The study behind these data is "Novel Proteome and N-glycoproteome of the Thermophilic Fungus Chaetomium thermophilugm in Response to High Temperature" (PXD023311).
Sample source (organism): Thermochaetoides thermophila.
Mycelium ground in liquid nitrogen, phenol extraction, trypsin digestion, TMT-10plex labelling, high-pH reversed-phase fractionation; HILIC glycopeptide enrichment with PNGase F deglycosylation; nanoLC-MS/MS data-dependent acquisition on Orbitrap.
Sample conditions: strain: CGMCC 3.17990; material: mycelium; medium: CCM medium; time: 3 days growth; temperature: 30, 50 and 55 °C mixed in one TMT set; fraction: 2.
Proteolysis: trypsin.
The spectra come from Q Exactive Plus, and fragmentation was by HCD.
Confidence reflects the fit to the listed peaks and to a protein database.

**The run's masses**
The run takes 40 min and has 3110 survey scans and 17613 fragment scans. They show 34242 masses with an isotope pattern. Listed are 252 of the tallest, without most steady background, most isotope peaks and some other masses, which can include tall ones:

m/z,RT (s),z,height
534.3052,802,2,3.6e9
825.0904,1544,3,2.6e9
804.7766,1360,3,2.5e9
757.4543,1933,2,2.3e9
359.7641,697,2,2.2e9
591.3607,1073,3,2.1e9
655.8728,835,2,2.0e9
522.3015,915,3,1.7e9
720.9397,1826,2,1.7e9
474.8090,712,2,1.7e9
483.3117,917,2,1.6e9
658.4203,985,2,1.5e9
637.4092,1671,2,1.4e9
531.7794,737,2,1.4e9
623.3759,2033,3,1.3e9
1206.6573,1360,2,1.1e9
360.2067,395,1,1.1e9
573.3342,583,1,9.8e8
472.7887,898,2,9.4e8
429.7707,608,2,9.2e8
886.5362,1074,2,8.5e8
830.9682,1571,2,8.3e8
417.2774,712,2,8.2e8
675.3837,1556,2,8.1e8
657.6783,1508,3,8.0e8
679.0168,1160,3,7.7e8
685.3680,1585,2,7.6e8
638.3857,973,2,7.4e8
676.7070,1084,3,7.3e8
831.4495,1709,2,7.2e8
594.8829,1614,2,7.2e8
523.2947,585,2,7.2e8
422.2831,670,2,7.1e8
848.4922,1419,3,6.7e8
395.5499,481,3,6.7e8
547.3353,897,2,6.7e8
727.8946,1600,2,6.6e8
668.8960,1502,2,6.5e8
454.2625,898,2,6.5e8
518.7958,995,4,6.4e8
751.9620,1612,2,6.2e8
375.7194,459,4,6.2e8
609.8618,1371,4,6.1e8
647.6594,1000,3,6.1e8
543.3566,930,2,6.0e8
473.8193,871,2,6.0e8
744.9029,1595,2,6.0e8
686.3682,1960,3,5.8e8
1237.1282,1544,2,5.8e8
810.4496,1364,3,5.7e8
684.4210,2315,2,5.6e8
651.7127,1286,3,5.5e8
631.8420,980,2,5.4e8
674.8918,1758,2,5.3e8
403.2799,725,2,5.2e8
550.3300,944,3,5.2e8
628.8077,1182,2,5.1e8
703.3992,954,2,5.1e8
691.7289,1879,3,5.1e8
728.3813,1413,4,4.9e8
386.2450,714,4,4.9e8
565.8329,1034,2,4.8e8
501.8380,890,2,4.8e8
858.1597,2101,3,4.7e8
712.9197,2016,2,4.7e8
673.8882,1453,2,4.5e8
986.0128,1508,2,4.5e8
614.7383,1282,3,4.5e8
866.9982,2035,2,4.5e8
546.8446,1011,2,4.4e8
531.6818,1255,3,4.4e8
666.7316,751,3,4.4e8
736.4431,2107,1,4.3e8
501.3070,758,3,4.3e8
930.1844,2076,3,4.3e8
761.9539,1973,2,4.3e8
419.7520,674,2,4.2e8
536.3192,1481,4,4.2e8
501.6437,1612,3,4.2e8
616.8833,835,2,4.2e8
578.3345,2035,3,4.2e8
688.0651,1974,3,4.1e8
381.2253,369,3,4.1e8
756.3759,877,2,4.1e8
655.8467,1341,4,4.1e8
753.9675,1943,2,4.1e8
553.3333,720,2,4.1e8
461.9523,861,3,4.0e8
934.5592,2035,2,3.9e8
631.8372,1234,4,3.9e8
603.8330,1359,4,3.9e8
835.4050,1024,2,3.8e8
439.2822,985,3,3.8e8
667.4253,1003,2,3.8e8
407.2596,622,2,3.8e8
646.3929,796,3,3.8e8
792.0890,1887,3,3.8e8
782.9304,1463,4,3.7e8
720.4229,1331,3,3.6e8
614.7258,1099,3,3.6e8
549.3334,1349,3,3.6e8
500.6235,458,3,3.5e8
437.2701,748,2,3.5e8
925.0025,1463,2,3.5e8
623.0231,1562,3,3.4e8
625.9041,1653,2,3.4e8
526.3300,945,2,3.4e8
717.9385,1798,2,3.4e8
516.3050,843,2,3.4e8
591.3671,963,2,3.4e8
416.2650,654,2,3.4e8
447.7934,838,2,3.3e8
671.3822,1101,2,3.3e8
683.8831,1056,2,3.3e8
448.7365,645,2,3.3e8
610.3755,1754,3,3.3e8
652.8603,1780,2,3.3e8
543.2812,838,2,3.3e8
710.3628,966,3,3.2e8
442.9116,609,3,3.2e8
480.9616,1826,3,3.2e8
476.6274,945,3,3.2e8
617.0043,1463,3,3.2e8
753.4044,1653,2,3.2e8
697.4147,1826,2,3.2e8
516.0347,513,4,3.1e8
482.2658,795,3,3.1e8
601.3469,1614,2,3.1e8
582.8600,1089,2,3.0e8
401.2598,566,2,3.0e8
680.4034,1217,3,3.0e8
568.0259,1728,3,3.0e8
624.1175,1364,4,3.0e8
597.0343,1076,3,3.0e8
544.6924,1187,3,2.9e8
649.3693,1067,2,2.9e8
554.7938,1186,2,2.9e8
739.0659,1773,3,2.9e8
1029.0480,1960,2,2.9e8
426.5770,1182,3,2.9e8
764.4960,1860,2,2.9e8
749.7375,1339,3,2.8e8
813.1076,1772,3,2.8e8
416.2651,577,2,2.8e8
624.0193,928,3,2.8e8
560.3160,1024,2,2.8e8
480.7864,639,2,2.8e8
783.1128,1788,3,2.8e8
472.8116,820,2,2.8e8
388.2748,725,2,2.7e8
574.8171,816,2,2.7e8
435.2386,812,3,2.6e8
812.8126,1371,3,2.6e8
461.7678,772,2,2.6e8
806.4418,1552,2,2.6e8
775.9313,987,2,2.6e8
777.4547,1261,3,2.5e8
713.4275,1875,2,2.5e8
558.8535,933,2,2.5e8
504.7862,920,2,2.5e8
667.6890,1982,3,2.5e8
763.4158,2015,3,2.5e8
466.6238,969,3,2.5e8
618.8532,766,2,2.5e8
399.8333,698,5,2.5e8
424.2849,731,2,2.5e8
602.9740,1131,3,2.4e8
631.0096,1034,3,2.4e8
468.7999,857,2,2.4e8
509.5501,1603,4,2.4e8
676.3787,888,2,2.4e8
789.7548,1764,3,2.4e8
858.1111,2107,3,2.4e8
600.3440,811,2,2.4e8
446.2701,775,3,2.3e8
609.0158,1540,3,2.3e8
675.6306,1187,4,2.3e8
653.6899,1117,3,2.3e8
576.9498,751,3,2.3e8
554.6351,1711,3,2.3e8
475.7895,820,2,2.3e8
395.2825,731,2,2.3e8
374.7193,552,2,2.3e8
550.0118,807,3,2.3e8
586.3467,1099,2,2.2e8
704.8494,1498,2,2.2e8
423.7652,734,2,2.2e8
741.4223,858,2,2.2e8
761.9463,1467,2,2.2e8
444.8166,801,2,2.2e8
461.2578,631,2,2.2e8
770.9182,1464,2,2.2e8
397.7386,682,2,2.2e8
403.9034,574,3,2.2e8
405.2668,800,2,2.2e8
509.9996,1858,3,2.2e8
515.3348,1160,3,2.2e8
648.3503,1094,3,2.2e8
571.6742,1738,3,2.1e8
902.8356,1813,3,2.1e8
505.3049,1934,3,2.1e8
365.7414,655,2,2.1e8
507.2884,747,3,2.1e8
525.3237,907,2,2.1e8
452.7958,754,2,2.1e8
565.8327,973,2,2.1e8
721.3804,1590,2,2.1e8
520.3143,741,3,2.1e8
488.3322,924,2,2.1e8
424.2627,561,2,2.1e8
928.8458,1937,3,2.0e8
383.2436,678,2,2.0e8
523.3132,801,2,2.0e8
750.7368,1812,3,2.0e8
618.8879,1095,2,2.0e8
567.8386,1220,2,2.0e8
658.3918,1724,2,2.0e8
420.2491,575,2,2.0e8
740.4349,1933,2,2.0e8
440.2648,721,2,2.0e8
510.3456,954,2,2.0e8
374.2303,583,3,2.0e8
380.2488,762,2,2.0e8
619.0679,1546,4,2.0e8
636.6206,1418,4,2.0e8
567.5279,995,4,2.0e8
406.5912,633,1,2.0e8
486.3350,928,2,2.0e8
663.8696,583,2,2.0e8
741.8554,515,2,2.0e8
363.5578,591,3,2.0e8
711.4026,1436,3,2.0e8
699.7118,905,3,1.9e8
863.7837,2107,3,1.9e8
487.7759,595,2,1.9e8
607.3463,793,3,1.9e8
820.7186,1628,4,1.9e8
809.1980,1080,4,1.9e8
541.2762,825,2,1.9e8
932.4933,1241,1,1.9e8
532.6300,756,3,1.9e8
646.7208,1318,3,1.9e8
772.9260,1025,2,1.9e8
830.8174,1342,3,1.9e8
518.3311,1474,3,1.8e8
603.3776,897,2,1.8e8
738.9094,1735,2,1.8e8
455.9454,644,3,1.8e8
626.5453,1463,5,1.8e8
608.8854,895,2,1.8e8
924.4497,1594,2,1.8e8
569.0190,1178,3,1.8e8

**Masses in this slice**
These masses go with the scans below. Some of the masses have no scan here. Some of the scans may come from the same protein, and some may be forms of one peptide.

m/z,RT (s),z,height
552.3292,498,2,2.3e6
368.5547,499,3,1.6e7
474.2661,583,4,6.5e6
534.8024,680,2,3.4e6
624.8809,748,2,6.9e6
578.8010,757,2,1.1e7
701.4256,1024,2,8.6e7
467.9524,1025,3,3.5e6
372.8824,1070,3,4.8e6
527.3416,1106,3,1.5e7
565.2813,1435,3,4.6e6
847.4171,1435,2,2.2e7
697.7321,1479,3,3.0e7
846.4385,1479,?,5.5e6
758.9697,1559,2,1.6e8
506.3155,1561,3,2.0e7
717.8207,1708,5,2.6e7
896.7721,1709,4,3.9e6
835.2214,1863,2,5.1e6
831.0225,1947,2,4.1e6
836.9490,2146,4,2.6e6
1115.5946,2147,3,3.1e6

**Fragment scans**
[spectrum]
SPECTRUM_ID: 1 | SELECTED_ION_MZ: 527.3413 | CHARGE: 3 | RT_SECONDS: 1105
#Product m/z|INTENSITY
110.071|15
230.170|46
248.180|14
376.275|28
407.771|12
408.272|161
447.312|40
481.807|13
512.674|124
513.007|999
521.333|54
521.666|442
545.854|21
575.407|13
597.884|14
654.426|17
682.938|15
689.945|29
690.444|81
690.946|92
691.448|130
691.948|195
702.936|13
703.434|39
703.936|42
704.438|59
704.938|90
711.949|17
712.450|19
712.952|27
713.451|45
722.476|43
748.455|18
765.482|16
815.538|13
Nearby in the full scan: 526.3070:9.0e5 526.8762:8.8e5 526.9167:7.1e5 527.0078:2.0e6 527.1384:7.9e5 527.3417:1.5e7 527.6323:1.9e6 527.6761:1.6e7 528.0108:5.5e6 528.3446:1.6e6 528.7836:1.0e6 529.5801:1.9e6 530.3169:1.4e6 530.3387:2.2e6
Match: unknown

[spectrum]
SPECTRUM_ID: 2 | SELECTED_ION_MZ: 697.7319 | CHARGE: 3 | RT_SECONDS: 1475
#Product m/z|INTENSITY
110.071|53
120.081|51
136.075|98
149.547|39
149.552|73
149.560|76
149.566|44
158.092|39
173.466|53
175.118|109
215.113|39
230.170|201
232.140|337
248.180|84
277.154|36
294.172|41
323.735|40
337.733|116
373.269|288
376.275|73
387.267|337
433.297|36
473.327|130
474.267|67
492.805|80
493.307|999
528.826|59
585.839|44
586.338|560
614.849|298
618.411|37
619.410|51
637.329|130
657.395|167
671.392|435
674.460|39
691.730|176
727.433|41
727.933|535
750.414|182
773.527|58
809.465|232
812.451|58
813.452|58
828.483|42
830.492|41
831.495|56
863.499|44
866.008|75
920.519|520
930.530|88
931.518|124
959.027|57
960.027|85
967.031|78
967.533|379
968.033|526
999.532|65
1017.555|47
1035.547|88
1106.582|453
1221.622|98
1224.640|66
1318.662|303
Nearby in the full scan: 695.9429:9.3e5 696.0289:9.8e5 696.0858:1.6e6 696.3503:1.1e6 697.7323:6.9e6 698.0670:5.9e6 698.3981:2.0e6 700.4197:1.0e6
Match: [TMT6plex]-SK[TMT6plex]VPDAN[Deamidated]GILYLEGR (prob. 99%)
Protein: Xaa-Pro aminopeptidase (CTHT_0021370, G0S3I4, Chaetomium thermophilum)
Assigned peaks: 136.075 = Imm-Y, 158.092 = y1-NH3, 175.118 = y1, 215.113 = y2-NH3, 230.170 = intact tag, 232.140 = y2, 277.154 = internal LY, 337.733 = b2 2+, 387.267 = b3 2+, 474.267 = y4, 493.307 = b5 2+, 528.826 = b6 2+, 586.338 = b7 2+, 614.849 = b8 2+, 637.329 = y5, 671.392 = b9 2+, 674.460 = b2, 691.730 = p-H2O 3+, 727.933 = b10 2+, 750.414 = y6, 773.527 = b3, 809.465 = b11 2+, 863.499 = y7, 866.008 = b12 2+, 920.519 = y8, 930.530 = b13 2+, 1035.547 = y9, 1106.582 = y10, 1318.662 = y12

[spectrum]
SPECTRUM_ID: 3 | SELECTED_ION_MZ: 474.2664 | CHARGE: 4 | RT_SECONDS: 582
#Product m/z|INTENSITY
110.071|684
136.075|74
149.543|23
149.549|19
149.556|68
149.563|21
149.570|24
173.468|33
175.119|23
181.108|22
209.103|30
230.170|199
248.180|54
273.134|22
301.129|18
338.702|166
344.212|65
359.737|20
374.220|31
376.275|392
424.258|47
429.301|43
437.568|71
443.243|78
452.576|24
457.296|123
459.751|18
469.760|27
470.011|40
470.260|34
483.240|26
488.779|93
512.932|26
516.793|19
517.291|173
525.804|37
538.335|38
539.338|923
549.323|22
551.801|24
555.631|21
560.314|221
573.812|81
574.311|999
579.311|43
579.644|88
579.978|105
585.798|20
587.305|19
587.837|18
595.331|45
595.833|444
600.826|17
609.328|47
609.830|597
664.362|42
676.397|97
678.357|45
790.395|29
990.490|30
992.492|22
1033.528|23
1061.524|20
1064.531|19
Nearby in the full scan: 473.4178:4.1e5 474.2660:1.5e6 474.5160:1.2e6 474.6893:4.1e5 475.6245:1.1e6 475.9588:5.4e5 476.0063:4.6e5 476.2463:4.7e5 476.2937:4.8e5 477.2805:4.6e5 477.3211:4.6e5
Match: [TMT6plex]-MK[TMT6plex]EEGNAHYK[TMT6plex] (prob. 99%)
Protein: J domain-containing protein (CTHT_0070140, G0SHI5, Chaetomium thermophilum)
Assigned peaks: 110.071 = Imm-H, 136.075 = Imm-Y, 181.108 = internal AH-CO, 209.103 = internal AH, 230.170 = intact tag, 273.134 = internal HY-CO, 301.129 = internal HY, 338.702 = y3 2+, 359.737 = b2 2+, 374.220 = y4 2+, 376.275 = y1, 424.258 = b3 2+, 452.576 = b8 3+, 459.751 = y6 2+, 469.760 = p-H2O 4+, 470.011 = p-NH3 4+, 470.260 = p-NH3 4+ isotope, 488.779 = b4 2+, 517.291 = b5 2+, 539.338 = y2, 574.311 = b6 2+, 600.826 = b7-H2O 2+, 609.830 = b7 2+, 676.397 = y3, 678.357 = b8 2+

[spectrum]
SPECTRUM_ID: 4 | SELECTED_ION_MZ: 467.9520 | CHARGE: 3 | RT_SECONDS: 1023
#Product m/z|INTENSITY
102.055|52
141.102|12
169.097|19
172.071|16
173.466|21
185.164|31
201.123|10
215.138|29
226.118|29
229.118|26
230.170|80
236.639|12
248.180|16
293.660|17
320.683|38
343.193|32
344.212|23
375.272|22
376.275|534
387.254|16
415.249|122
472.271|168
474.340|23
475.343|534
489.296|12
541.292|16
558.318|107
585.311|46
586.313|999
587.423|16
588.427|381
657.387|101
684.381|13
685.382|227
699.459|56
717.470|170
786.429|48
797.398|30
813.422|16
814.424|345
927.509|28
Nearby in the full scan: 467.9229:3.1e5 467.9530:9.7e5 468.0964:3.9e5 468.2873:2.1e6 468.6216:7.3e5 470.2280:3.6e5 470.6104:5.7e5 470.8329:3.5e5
Match: [TMT6plex]-GGAGNVELVK[TMT6plex] (prob. 99%)
Protein: Uncharacterized protein (CTHT_0057380, G0SCI7, Chaetomium thermophilum)
Assigned peaks: 102.055 = Imm-E, 172.071 = internal GN, 201.123 = internal VE-CO, 229.118 = internal VE, 230.170 = intact tag, 344.212 = b2, 376.275 = y1, 387.254 = a3, 415.249 = b3, 472.271 = b4, 475.343 = y2, 558.318 = a5, 586.313 = b5, 588.427 = y3, 657.387 = a6, 685.382 = b6, 699.459 = y4-H2O, 717.470 = y4, 786.429 = a7, 797.398 = b7-NH3, 814.424 = b7, 927.509 = b8

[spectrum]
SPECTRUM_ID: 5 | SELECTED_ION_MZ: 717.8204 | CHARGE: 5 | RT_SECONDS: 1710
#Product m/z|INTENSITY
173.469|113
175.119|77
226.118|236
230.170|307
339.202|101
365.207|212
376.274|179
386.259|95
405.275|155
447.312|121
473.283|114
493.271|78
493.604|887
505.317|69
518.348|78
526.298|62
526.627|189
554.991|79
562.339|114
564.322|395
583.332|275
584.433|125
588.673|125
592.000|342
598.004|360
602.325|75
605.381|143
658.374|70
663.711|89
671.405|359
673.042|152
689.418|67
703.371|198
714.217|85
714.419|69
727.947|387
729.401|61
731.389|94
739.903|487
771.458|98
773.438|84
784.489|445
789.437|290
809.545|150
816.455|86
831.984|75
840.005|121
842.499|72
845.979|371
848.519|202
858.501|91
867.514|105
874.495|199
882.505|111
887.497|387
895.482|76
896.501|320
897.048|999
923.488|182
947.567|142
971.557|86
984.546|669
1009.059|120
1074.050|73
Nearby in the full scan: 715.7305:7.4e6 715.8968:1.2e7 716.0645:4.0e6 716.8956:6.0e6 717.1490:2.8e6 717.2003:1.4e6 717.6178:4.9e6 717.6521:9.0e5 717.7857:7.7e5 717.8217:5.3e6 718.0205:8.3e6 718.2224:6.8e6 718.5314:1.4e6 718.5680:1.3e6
Match: [TMT6plex]-VREDYK[TMT6plex]NDVLTPQLIK[TMT6plex]PAITEALNR isolated at M+1 (prob. 99%)
Protein: Tyrosine--tRNA ligase (CTHT_0045260, G0S9B8, Chaetomium thermophilum)
Assigned peaks: 175.119 = y1, 226.118 = internal PQ, 230.170 = intact tag, 339.202 = internal PQL, 365.207 = b4 2+, 473.283 = y4, 493.604 = b8 3+, 526.627 = b9 3+, 564.322 = b10 3+, 584.433 = internal LIK[TMT6plex], 598.004 = b11 3+, 602.325 = y5, 671.405 = y10 2+, 673.042 = b13 3+, 703.371 = y6, 714.217 = p-NH3 5+, 714.419 = p-NH3 5+ isotope, 727.947 = y11 2+, 729.401 = b4, 731.389 = b8-NH3 2+, 739.903 = b8 2+, 784.489 = y12 2+, 789.437 = b9 2+, 809.545 = internal PQLIK[TMT6plex], 816.455 = y7, 840.005 = y13-NH3 2+, 845.979 = b10 2+, 848.519 = y13 2+, 867.514 = b16 3+, 887.497 = y8, 896.501 = b11 2+, 897.048 = y14 2+, 947.567 = y15 2+, 984.546 = y9, 1009.059 = b13 2+

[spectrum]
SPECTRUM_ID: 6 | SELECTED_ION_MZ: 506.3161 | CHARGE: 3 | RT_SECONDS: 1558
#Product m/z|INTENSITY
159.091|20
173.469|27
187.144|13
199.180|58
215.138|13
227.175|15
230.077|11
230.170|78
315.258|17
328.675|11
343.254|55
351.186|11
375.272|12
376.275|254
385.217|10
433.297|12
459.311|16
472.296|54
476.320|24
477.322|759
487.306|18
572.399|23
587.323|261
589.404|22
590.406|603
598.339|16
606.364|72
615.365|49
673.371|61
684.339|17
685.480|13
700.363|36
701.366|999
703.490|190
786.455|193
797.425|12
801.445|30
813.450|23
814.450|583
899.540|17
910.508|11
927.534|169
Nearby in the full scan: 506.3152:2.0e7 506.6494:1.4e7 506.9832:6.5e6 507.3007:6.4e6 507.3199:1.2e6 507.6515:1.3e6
Match: [TMT6plex]-IEDNILITK[TMT6plex] (prob. 99%)
Protein: Xaa-Pro aminopeptidase (CTHT_0021370, G0S3I4, Chaetomium thermophilum)
Assigned peaks: 187.144 = internal IT-CO, 199.180 = internal IL-CO, 215.138 = internal IT, 227.175 = internal IL, 230.077 = internal DN, 230.170 = intact tag, 315.258 = a1, 343.254 = b1, 376.275 = y1, 459.311 = y2-H2O, 472.296 = b2, 477.322 = y2, 572.399 = y3-H2O, 587.323 = b3, 590.406 = y3, 673.371 = a4, 684.339 = b4-NH3, 685.480 = y4-H2O, 701.366 = b4, 703.490 = y4, 786.455 = a5, 797.425 = b5-NH3, 814.450 = b5, 899.540 = a6, 910.508 = b6-NH3, 927.534 = b6

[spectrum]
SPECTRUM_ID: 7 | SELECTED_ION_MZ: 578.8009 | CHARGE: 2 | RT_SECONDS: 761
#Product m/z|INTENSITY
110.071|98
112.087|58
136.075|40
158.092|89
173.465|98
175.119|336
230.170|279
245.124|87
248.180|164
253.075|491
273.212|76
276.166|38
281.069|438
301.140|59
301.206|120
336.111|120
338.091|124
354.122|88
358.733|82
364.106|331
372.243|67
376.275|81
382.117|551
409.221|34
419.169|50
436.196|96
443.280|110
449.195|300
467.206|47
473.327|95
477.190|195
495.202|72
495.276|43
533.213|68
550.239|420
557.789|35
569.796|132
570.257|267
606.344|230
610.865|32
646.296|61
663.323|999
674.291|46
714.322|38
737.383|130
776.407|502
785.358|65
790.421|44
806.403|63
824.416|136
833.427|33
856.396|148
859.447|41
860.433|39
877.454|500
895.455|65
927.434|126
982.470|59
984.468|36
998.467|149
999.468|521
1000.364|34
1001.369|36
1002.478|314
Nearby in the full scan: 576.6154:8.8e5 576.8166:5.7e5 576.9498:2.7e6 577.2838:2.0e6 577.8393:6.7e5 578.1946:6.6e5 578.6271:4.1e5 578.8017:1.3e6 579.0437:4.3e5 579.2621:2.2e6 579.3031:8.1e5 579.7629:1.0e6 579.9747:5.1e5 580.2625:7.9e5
Match: [TMT6plex]-AAAYMSASR (prob. 99%)
Protein: J domain-containing protein (CTHT_0070140, G0SHI5, Chaetomium thermophilum)
Assigned peaks: 112.087 = Imm-R-NH3, 136.075 = Imm-Y, 158.092 = y1-NH3, 175.119 = y1, 230.170 = intact tag, 245.124 = y2-NH3, 273.212 = a1, 301.206 = b1, 372.243 = b2, 443.280 = b3, 569.796 = p-H2O 2+, 606.344 = b4, 714.322 = y6, 737.383 = b5, 785.358 = y7, 806.403 = b6-H2O, 824.416 = b6, 856.396 = y8, 895.455 = b7

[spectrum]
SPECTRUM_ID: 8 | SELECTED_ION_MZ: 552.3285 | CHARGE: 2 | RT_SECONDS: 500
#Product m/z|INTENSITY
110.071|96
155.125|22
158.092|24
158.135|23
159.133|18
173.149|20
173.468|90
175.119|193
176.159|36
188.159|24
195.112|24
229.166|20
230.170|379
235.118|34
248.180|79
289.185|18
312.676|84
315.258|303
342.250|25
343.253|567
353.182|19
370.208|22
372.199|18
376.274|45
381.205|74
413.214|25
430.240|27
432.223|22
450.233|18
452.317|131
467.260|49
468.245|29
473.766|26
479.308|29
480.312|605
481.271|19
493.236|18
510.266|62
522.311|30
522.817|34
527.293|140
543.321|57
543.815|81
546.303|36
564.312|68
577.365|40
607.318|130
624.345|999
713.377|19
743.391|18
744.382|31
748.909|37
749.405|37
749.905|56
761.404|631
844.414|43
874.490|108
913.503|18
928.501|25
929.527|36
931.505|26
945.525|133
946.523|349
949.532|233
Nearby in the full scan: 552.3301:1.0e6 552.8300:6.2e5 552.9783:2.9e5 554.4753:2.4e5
Match: [TMT6plex]-IHPPPSAR (prob. 99%)
Protein: J domain-containing protein (CTHT_0070140, G0SHI5, Chaetomium thermophilum)
Assigned peaks: 110.071 = Imm-H, 158.092 = y1-NH3, 175.119 = y1, 195.112 = internal PP, 230.170 = intact tag, 235.118 = internal HP, 312.676 = y6 2+, 315.258 = a1, 343.253 = b1, 353.182 = internal PPSA, 372.199 = y7-H2O 2+, 381.205 = y7 2+, 413.214 = y4-NH3, 430.240 = y4, 450.233 = internal PPPSA, 452.317 = a2, 480.312 = b2, 510.266 = y5-NH3, 527.293 = y5, 543.321 = p-H2O 2+, 543.815 = p-NH3 2+, 577.365 = b3, 607.318 = y6-NH3, 624.345 = y6, 743.391 = y7-H2O, 744.382 = y7-NH3, 761.404 = y7

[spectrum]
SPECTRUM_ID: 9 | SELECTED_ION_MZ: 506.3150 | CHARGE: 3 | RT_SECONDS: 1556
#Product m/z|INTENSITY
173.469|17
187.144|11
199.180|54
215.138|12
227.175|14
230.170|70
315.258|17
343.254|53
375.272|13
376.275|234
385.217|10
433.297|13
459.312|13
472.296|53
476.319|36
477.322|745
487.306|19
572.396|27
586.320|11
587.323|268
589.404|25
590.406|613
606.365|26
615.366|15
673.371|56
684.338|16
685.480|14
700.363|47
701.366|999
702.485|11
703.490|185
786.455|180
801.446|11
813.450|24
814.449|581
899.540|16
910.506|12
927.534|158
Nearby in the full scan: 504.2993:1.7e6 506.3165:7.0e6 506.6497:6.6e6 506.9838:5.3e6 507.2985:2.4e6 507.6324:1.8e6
The same precursor as scan 6 and at about the same time. The peaks in common include scan 6's b3, b4, b5, b6, y1, y2, y3 and y4.
Match: [TMT6plex]-IEDNILITK[TMT6plex] (prob. 99%)
Protein: Xaa-Pro aminopeptidase (CTHT_0021370, G0S3I4, Chaetomium thermophilum)
Assigned peaks: 187.144 = internal IT-CO, 199.180 = internal IL-CO, 215.138 = internal IT, 227.175 = internal IL, 230.170 = intact tag, 315.258 = a1, 343.254 = b1, 376.275 = y1, 459.312 = y2-H2O, 472.296 = b2, 477.322 = y2, 572.396 = y3-H2O, 587.323 = b3, 590.406 = y3, 673.371 = a4, 684.338 = b4-NH3, 685.480 = y4-H2O, 701.366 = b4, 703.490 = y4, 786.455 = a5, 814.449 = b5, 899.540 = a6, 910.506 = b6-NH3, 927.534 = b6

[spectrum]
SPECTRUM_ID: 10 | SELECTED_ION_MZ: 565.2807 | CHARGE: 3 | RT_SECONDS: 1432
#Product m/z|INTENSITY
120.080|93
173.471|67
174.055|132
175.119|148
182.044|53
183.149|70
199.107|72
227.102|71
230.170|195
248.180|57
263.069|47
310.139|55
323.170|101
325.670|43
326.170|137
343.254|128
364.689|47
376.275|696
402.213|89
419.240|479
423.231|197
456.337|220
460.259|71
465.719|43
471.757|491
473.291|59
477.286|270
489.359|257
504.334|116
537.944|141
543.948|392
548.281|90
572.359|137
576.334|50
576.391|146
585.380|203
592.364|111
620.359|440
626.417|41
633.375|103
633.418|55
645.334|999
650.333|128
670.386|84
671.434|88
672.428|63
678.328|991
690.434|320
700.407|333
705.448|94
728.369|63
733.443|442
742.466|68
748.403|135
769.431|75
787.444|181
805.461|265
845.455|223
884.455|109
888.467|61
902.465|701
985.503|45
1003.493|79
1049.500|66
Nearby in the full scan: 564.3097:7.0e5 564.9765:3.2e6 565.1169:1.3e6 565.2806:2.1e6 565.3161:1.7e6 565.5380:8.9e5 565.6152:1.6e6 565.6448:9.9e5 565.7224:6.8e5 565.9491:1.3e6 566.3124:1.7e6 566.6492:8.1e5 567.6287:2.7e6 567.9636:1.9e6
Match: [TMT6plex]-LLEDSDM[Oxidation]PEPFR (prob. 99%)
Protein: Xaa-Pro aminopeptidase (CTHT_0021370, G0S3I4, Chaetomium thermophilum)
Assigned peaks: 120.080 = Imm-F, 175.119 = y1, 230.170 = intact tag, 323.170 = y5 2+, 343.254 = b1, 402.213 = y3-NH3, 419.240 = y3, 456.337 = b2, 543.948 = p-CH4SO 3+, 548.281 = y4, 585.380 = b3, 645.334 = y5, 700.407 = b4, 728.369 = y6-CH4SO, 769.431 = b5-H2O, 787.444 = b5, 884.455 = b6-H2O, 902.465 = b6, 985.503 = b7-CH4SO, 1049.500 = b7

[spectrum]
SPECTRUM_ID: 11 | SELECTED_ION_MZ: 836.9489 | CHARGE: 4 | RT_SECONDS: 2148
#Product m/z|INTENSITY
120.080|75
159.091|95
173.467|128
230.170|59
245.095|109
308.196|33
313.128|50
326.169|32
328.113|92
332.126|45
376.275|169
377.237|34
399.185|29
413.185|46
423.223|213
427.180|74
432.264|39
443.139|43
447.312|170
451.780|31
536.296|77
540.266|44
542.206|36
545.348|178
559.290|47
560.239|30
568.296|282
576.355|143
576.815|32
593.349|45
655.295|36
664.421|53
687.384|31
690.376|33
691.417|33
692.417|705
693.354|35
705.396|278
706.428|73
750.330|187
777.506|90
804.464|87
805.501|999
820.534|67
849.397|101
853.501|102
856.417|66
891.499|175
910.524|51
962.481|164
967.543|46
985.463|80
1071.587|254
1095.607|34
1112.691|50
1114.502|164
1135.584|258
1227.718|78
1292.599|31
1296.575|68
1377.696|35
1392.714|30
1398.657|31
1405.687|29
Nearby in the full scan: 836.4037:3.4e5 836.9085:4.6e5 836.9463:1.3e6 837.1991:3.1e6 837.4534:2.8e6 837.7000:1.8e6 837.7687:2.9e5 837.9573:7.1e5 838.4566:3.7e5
Match: [TMT6plex]-TTLFIPPIDPDDVIWSGLPM[Oxidation]SVEEAK[TMT6plex] (prob. 99%)
Protein: Xaa-Pro aminopeptidase (CTHT_0021370, G0S3I4, Chaetomium thermophilum)
Assigned peaks: 120.080 = Imm-F, 159.091 = Imm-W, 230.170 = intact tag, 245.095 = internal PM[Oxidation], 308.196 = internal IPP, 326.169 = internal PID, 328.113 = internal DPD, 332.126 = internal PM[Oxidation]S, 376.275 = y1, 423.223 = internal PPID, 427.180 = internal PDDV, 432.264 = b2, 443.139 = internal DPDD, 447.312 = y2, 536.296 = y8-CH4SO 2+, 540.266 = internal PDDVI, 545.348 = b3, 559.290 = y8-H2O 2+, 560.239 = internal PM[Oxidation]SVE, 568.296 = y8 2+, 576.355 = y3, 664.421 = a4, 687.384 = y4-H2O, 692.417 = b4, 705.396 = y4, 777.506 = a5, 804.464 = y5, 805.501 = b5, 891.499 = y6, 1071.587 = y8-CH4SO, 1112.691 = b8, 1135.584 = y8, 1227.718 = b9, 1392.714 = y11

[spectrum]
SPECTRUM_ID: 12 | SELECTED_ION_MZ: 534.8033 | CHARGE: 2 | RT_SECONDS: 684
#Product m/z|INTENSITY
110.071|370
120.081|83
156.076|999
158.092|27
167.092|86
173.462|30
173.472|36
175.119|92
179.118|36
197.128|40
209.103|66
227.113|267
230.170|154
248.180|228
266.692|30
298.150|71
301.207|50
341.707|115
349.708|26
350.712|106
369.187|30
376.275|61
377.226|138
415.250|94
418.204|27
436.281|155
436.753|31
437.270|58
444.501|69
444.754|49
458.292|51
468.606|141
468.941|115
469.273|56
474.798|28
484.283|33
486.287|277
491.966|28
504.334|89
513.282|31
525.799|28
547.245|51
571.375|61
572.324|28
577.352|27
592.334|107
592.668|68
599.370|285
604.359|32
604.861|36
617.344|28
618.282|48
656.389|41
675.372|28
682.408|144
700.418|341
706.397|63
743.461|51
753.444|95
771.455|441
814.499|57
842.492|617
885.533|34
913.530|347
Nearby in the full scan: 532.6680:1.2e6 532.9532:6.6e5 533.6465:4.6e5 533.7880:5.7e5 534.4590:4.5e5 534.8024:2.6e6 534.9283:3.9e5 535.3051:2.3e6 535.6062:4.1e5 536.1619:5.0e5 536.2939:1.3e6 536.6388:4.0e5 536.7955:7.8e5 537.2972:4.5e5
Match: [TMT6plex]-ANAITAAAH (prob. 99%)
Protein: Xaa-Pro aminopeptidase (CTHT_0021370, G0S3I4, Chaetomium thermophilum)
Assigned peaks: 110.071 = Imm-H, 156.076 = y1, 209.103 = y2-H2O, 227.113 = y2, 230.170 = intact tag, 298.150 = y3, 301.207 = b1, 369.187 = y4, 415.250 = b2, 458.292 = a3, 486.287 = b3, 525.799 = p-H2O 2+, 571.375 = a4, 599.370 = b4, 682.408 = b5-H2O, 700.418 = b5, 743.461 = a6, 753.444 = b6-H2O, 771.455 = b6, 814.499 = a7, 842.492 = b7, 885.533 = a8, 913.530 = b8

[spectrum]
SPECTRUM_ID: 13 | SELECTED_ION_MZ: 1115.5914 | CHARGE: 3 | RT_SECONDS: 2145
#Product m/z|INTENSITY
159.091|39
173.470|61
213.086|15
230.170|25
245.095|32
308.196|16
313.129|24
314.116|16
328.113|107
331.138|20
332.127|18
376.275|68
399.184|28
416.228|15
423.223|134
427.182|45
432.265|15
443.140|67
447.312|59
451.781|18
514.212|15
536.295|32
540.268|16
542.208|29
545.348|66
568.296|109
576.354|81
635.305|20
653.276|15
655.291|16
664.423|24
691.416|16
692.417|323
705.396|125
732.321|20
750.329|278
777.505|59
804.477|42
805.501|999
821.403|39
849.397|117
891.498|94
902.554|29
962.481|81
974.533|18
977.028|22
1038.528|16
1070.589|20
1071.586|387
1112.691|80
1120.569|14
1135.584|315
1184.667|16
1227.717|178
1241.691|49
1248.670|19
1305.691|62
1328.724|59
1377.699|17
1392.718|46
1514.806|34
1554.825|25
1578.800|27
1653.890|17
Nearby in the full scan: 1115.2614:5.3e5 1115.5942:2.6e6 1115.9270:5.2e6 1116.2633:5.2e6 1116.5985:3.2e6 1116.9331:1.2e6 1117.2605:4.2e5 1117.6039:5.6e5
Same neutral mass as scan 11, in a different charge state and at about the same time. The peaks in common include that scan's y1, y2, y3, y4, y6, y8, y8 2+ and y11.
Match: [TMT6plex]-TTLFIPPIDPDDVIWSGLPM[Oxidation]SVEEAK[TMT6plex] (prob. 99%)
Protein: Xaa-Pro aminopeptidase (CTHT_0021370, G0S3I4, Chaetomium thermophilum)
Assigned peaks: 159.091 = Imm-W, 213.086 = internal DP, 230.170 = intact tag, 245.095 = internal PM[Oxidation], 308.196 = internal IPP, 313.129 = internal WSG-H2O, 314.116 = internal PM[Oxidation]S-H2O, 328.113 = internal DPD, 331.138 = internal WSG, 332.127 = internal PM[Oxidation]S, 376.275 = y1, 423.223 = internal PPID, 427.182 = internal PDDV, 432.265 = b2, 443.140 = internal DPDD, 447.312 = y2, 536.295 = y8-CH4SO 2+, 540.268 = internal PDDVI, 545.348 = b3, 568.296 = y8 2+, 576.354 = y3, 635.305 = internal PPIDPD, 653.276 = internal PIDPDD, 664.423 = a4, 692.417 = b4, 705.396 = y4, 777.505 = a5, 805.501 = b5, 891.498 = y6, 902.554 = b6, 974.533 = y7-CH4SO, 1038.528 = y7, 1071.586 = y8-CH4SO, 1112.691 = b8, 1135.584 = y8, 1184.667 = y9-CH4SO, 1227.717 = b9, 1241.691 = y10-CH4SO, 1248.670 = y9, 1305.691 = y10, 1328.724 = y11-CH4SO, 1392.718 = y11, 1514.806 = y12-CH4SO, 1554.825 = b12, 1578.800 = y12, 1653.890 = b13

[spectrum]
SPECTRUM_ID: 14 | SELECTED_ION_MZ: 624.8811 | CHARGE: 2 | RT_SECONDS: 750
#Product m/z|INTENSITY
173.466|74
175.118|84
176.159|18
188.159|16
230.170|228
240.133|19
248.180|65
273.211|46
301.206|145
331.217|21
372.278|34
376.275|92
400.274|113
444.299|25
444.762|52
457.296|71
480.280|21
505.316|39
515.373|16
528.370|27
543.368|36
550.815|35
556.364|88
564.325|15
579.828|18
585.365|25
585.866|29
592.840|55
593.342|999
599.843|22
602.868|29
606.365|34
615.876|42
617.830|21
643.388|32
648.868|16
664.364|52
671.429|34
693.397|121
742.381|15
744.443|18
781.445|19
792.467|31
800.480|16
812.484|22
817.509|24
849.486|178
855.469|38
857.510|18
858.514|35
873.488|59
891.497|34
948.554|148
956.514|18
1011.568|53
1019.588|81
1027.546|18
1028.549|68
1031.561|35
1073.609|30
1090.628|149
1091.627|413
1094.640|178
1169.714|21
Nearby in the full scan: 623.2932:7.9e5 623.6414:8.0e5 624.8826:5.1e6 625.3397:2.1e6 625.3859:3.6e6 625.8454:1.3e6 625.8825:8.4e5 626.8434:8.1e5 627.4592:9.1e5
Match: [TMT6plex]-AVGVSTEK[TMT6plex] (prob. 99%)
Protein: Tyrosine--tRNA ligase (CTHT_0045260, G0S9B8, Chaetomium thermophilum)
Assigned peaks: 230.170 = intact tag, 273.211 = a1, 301.206 = b1, 372.278 = a2, 376.275 = y1, 400.274 = b2, 457.296 = b3, 505.316 = y2, 528.370 = a4, 556.364 = b4, 606.365 = y3, 615.876 = p-H2O 2+, 693.397 = y4, 744.443 = b6, 792.467 = y5, 849.486 = y6, 855.469 = b7-H2O, 873.488 = b7, 948.554 = y7

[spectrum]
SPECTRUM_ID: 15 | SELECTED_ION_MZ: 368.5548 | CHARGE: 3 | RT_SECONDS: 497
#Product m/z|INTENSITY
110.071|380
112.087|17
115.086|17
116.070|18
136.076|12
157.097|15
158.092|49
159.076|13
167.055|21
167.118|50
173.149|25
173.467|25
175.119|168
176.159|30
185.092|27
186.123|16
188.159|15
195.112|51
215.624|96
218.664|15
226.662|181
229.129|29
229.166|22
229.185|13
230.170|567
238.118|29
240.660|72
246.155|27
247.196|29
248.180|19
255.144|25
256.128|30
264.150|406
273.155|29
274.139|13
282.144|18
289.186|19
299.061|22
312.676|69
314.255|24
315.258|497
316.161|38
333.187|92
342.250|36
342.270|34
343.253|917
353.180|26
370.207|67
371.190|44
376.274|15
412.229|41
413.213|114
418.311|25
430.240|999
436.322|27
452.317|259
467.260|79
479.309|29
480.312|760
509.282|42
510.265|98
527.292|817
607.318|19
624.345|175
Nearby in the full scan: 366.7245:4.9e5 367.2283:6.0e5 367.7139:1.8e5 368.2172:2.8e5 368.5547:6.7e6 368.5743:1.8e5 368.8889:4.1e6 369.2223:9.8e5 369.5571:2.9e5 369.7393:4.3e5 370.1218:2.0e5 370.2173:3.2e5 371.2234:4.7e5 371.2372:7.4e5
Same neutral mass as scan 8, in a different charge state and at about the same time. The peaks in common include scan 8's b1, b2, y1, y4, y5, y6 and y6 2+.
Match: [TMT6plex]-IHPPPSAR (prob. 99%)
Protein: J domain-containing protein (CTHT_0070140, G0SHI5, Chaetomium thermophilum)
Assigned peaks: 110.071 = Imm-H, 112.087 = Imm-R-NH3, 157.097 = internal PS-CO, 158.092 = y1-NH3, 159.076 = internal SA, 167.118 = internal PP-CO, 175.119 = y1, 185.092 = internal PS, 195.112 = internal PP, 215.624 = y4 2+, 229.129 = y2-NH3, 230.170 = intact tag, 238.118 = internal PSA-H2O, 240.660 = b2 2+, 246.155 = y2, 255.144 = y5-H2O 2+, 256.128 = internal PSA, 264.150 = y5 2+, 282.144 = internal PPS, 289.186 = b3 2+, 312.676 = y6 2+, 315.258 = a1, 316.161 = y3-NH3, 333.187 = y3, 343.253 = b1, 353.180 = internal PPSA, 412.229 = y4-H2O, 413.213 = y4-NH3, 430.240 = y4, 452.317 = a2, 480.312 = b2, 509.282 = y5-H2O, 510.265 = y5-NH3, 527.292 = y5, 607.318 = y6-NH3, 624.345 = y6

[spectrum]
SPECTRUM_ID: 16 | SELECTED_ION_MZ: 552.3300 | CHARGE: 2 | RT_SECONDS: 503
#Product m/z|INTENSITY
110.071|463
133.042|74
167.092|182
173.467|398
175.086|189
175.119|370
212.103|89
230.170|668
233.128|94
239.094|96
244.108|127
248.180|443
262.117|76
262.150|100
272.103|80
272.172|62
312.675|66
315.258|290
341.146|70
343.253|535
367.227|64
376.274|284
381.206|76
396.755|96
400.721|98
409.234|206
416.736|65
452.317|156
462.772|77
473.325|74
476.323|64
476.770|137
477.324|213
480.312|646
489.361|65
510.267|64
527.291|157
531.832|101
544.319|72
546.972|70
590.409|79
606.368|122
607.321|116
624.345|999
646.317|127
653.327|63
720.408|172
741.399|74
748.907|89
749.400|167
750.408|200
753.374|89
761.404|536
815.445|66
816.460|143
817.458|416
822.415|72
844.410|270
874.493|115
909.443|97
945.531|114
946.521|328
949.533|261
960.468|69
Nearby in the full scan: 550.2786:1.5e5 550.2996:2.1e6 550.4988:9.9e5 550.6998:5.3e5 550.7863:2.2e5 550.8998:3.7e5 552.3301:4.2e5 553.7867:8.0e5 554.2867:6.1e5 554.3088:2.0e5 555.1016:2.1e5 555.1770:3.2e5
Same neutral mass as scan 15, at another charge and at about the same time. The peaks in common include scan 15's b1, b2, y1, y5, y6 and y6 2+.
Match: [TMT6plex]-IHPPPSAR (prob. 90%)
Protein: J domain-containing protein (CTHT_0070140, G0SHI5, Chaetomium thermophilum)
Assigned peaks: 110.071 = Imm-H, 175.119 = y1, 230.170 = intact tag, 312.675 = y6 2+, 315.258 = a1, 343.253 = b1, 381.206 = y7 2+, 452.317 = a2, 480.312 = b2, 510.267 = y5-NH3, 527.291 = y5, 607.321 = y6-NH3, 624.345 = y6, 761.404 = y7

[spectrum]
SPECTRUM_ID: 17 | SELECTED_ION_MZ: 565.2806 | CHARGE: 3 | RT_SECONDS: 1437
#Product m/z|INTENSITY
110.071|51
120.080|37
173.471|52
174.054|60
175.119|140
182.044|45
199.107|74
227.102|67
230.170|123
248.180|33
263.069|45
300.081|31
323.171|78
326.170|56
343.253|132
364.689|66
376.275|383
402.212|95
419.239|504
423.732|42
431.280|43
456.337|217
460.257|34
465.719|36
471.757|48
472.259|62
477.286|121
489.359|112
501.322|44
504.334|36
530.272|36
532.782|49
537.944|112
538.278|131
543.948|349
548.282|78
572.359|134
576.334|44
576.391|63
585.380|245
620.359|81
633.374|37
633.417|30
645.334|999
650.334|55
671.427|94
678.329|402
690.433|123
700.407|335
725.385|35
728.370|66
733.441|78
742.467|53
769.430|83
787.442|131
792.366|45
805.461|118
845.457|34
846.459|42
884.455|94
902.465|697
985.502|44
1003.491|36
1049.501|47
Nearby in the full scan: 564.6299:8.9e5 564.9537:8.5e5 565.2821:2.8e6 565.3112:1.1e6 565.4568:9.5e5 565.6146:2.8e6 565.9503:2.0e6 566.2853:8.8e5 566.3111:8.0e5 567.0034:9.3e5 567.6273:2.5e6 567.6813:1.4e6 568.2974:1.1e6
Same precursor as scan 10 and at about the same time. Recurring here: that scan's b5, b6, b7, y1, y3, y4, y5 and y5 2+.
Match: [TMT6plex]-LLEDSDM[Oxidation]PEPFR (prob. 99%)
Protein: Xaa-Pro aminopeptidase (CTHT_0021370, G0S3I4, Chaetomium thermophilum)
Assigned peaks: 120.080 = Imm-F, 175.119 = y1, 199.107 = internal PE-CO, 227.102 = internal PE, 230.170 = intact tag, 263.069 = internal DM[Oxidation], 323.171 = y5 2+, 343.253 = b1, 402.212 = y3-NH3, 419.239 = y3, 456.337 = b2, 530.272 = y4-H2O, 543.948 = p-CH4SO 3+, 548.282 = y4, 585.380 = b3, 645.334 = y5, 700.407 = b4, 728.370 = y6-CH4SO, 769.430 = b5-H2O, 787.442 = b5, 792.366 = y6, 884.455 = b6-H2O, 902.465 = b6, 985.502 = b7-CH4SO, 1049.501 = b7

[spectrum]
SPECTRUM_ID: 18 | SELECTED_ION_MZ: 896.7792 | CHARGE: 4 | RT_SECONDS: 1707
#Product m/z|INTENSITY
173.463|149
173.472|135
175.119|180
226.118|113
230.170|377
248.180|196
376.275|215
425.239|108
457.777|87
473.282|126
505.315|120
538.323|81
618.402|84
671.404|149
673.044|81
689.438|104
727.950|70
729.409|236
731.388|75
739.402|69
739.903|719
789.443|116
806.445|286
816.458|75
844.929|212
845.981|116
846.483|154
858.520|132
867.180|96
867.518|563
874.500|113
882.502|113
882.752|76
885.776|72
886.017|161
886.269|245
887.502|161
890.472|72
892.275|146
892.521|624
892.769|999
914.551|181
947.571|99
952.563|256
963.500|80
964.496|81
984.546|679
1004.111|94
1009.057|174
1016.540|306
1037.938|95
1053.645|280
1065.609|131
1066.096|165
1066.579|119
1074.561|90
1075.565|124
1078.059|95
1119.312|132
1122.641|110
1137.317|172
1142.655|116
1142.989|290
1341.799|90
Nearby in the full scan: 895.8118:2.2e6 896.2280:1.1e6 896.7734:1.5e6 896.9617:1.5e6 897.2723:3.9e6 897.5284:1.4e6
Match: [TMT6plex]-VREDYK[TMT6plex]NDVLTPQLIK[TMT6plex]PAITEALNR (prob. 90%)
Protein: Tyrosine--tRNA ligase (CTHT_0045260, G0S9B8, Chaetomium thermophilum)
Assigned peaks: 175.119 = y1, 226.118 = internal PQ, 230.170 = intact tag, 473.282 = y4, 671.404 = y10 2+, 673.044 = b13 3+, 727.950 = y11 2+, 729.409 = b4, 731.388 = b8-NH3 2+, 739.903 = b8 2+, 789.443 = b9 2+, 816.458 = y7, 845.981 = b10 2+, 846.483 = b10 2+ isotope, 867.518 = b16 3+, 887.502 = y8, 892.275 = p-H2O 4+, 892.521 = p-NH3 4+, 892.769 = p-NH3 4+ isotope, 947.571 = y15 2+, 952.563 = y21 3+, 984.546 = y9, 1004.111 = y16 2+, 1009.057 = b13 2+, 1037.938 = b21 3+, 1053.645 = y17 2+, 1065.609 = b14 2+, 1137.317 = b24 3+, 1341.799 = y10

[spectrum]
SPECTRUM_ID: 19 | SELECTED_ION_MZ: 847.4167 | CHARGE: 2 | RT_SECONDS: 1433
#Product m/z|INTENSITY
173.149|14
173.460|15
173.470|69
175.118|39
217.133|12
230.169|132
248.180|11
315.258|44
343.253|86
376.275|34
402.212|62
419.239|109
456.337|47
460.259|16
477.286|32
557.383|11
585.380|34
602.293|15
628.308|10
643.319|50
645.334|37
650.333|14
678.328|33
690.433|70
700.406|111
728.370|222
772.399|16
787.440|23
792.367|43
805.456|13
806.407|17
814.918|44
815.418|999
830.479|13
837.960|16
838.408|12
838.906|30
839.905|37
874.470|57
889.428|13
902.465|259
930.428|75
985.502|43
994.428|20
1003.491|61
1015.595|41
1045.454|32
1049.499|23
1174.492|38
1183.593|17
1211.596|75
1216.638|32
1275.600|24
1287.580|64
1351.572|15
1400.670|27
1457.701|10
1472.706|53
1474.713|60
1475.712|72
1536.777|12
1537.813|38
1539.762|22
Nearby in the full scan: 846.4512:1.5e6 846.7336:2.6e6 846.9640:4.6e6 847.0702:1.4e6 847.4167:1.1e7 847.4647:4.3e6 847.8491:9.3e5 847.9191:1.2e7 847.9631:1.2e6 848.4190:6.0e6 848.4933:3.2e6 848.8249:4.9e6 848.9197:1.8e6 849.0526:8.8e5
Same neutral mass as scan 17, in a different charge state and at about the same time. Shared peaks include that scan's b4, b5, b6, b7, y1, y3, y5 and y6.
Match: [TMT6plex]-LLEDSDM[Oxidation]PEPFR (prob. 99%)
Protein: Xaa-Pro aminopeptidase (CTHT_0021370, G0S3I4, Chaetomium thermophilum)
Assigned peaks: 175.118 = y1, 230.169 = intact tag, 315.258 = a1, 343.253 = b1, 402.212 = y3-NH3, 419.239 = y3, 456.337 = b2, 557.383 = a3, 585.380 = b3, 628.308 = y5-NH3, 645.334 = y5, 700.406 = b4, 728.370 = y6-CH4SO, 787.440 = b5, 792.367 = y6, 815.418 = p-CH4SO 2+, 838.408 = p-H2O 2+, 838.906 = p-NH3 2+, 874.470 = a6, 902.465 = b6, 930.428 = y8-CH4SO, 985.502 = b7-CH4SO, 994.428 = y8, 1045.454 = y9-CH4SO, 1049.499 = b7, 1174.492 = y10-CH4SO, 1211.596 = b9-CH4SO, 1275.600 = b9, 1287.580 = y11-CH4SO, 1351.572 = y11

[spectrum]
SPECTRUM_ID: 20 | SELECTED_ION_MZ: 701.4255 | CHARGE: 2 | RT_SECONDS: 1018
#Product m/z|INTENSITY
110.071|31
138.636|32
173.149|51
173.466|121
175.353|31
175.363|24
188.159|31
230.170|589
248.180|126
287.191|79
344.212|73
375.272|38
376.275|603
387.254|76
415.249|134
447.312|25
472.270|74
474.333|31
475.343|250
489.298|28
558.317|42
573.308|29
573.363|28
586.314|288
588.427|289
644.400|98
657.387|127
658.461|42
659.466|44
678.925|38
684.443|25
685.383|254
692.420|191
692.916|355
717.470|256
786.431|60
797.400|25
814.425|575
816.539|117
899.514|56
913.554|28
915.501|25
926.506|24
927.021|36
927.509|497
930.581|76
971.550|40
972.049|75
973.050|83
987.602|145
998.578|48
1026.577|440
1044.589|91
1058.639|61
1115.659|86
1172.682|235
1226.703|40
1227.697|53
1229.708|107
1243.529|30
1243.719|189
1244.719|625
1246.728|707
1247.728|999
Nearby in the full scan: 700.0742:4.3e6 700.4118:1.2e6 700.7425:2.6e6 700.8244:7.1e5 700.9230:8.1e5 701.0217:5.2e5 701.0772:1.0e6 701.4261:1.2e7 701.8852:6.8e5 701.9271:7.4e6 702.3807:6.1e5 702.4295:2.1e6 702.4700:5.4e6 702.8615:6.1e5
Same neutral mass as scan 4, at another charge and at about the same time. The peaks in common include scan 4's b5, b6, b7, b8, y1, y2, y3 and y4.
Match: [TMT6plex]-GGAGNVELVK[TMT6plex] (prob. 99%)
Protein: Uncharacterized protein (CTHT_0057380, G0SCI7, Chaetomium thermophilum)
Assigned peaks: 230.170 = intact tag, 287.191 = b1, 344.212 = b2, 376.275 = y1, 387.254 = a3, 415.249 = b3, 472.270 = b4, 475.343 = y2, 558.317 = a5, 586.314 = b5, 588.427 = y3, 657.387 = a6, 685.383 = b6, 692.420 = p-H2O 2+, 692.916 = p-NH3 2+, 717.470 = y4, 786.431 = a7, 797.400 = b7-NH3, 814.425 = b7, 816.539 = y5, 899.514 = a8, 913.554 = y6-NH3, 927.509 = b8, 930.581 = y6, 987.602 = y7, 998.578 = a9, 1026.577 = b9, 1058.639 = y8, 1115.659 = y9

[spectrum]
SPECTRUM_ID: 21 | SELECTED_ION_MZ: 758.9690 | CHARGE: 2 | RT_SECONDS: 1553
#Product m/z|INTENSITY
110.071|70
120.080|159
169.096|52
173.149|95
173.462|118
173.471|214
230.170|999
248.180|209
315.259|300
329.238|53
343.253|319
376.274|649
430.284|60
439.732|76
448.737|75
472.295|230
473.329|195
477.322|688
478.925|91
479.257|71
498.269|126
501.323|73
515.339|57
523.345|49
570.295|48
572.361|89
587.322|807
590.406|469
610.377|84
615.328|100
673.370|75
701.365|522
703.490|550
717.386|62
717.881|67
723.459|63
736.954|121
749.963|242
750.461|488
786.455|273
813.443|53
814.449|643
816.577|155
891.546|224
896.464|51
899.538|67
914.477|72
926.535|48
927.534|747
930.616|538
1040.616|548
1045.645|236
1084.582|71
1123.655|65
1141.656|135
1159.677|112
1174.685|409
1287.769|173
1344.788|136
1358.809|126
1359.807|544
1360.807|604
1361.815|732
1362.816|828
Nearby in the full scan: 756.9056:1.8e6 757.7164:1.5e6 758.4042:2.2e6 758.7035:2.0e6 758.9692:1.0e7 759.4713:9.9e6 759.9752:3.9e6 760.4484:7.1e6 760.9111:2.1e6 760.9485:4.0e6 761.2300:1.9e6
The same neutral mass as scan 9, in a different charge state and at about the same time. Recurring here: that scan's b3, b4, b5, b6, y1, y2, y3 and y4.
Match: [TMT6plex]-IEDNILITK[TMT6plex] (prob. 99%)
Protein: Xaa-Pro aminopeptidase (CTHT_0021370, G0S3I4, Chaetomium thermophilum)
Assigned peaks: 230.170 = intact tag, 315.259 = a1, 343.253 = b1, 376.274 = y1, 472.295 = b2, 477.322 = y2, 587.322 = b3, 590.406 = y3, 673.370 = a4, 701.365 = b4, 703.490 = y4, 749.963 = p-H2O 2+, 750.461 = p-NH3 2+, 786.455 = a5, 814.449 = b5, 816.577 = y5, 899.538 = a6, 927.534 = b6, 930.616 = y6, 1040.616 = b7, 1045.645 = y7, 1123.655 = b8-H2O, 1141.656 = b8, 1174.685 = y8

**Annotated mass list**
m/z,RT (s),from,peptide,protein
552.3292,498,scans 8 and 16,[TMT6plex]-IHPPPSAR,J domain-containing protein (G0SHI5)
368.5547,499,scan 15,[TMT6plex]-IHPPPSAR,J domain-containing protein (G0SHI5)
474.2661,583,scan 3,[TMT6plex]-MK[TMT6plex]EEGNAHYK[TMT6plex],J domain-containing protein (G0SHI5)
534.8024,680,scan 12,[TMT6plex]-ANAITAAAH,Xaa-Pro aminopeptidase (G0S3I4)
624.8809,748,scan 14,[TMT6plex]-AVGVSTEK[TMT6plex],Tyrosine--tRNA ligase (G0S9B8)
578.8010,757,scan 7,[TMT6plex]-AAAYMSASR,J domain-containing protein (G0SHI5)
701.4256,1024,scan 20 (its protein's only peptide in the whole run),[TMT6plex]-GGAGNVELVK[TMT6plex],Uncharacterized protein (G0SCI7) (rests on one peptide)
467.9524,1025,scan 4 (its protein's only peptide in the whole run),[TMT6plex]-GGAGNVELVK[TMT6plex],Uncharacterized protein (G0SCI7) (rests on one peptide)
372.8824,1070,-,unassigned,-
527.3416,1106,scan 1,unassigned,-
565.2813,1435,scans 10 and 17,[TMT6plex]-LLEDSDM[Oxidation]PEPFR,Xaa-Pro aminopeptidase (G0S3I4)
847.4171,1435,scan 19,[TMT6plex]-LLEDSDM[Oxidation]PEPFR,Xaa-Pro aminopeptidase (G0S3I4)
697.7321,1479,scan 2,[TMT6plex]-SK[TMT6plex]VPDAN[Deamidated]GILYLEGR,Xaa-Pro aminopeptidase (G0S3I4)
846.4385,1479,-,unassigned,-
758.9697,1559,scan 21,[TMT6plex]-IEDNILITK[TMT6plex],Xaa-Pro aminopeptidase (G0S3I4)
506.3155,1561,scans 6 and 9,[TMT6plex]-IEDNILITK[TMT6plex],Xaa-Pro aminopeptidase (G0S3I4)
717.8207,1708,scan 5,[TMT6plex]-VREDYK[TMT6plex]NDVLTPQLIK[TMT6plex]PAITEALNR isolated at M+1,Tyrosine--tRNA ligase (G0S9B8)
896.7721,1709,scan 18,[TMT6plex]-VREDYK[TMT6plex]NDVLTPQLIK[TMT6plex]PAITEALNR,Tyrosine--tRNA ligase (G0S9B8)
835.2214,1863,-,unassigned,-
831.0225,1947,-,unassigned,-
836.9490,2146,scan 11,[TMT6plex]-TTLFIPPIDPDDVIWSGLPM[Oxidation]SVEEAK[TMT6plex],Xaa-Pro aminopeptidase (G0S3I4)
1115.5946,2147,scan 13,[TMT6plex]-TTLFIPPIDPDDVIWSGLPM[Oxidation]SVEEAK[TMT6plex],Xaa-Pro aminopeptidase (G0S3I4)

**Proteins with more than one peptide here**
- Scans 2, 6, 9, 10, 11, 12, 13, 17, 19 and 21: 5 peptides of Xaa-Pro aminopeptidase (CTHT_0021370, G0S3I4, Chaetomium thermophilum). These scans cover residues 28-42, 46-57, 84-109, 189-197 and 435-443 of its 466 residues.
- Scans 3, 7, 8, 15 and 16: 3 peptides of J domain-containing protein (CTHT_0070140, G0SHI5, Chaetomium thermophilum). These scans cover residues 426-434, 479-486 and 619-628 of its 877 residues.
- Scans 5, 14 and 18: 2 peptides of Tyrosine--tRNA ligase (CTHT_0045260, G0S9B8, Chaetomium thermophilum). These scans cover residues 107-114 and 300-324 of its 399 residues.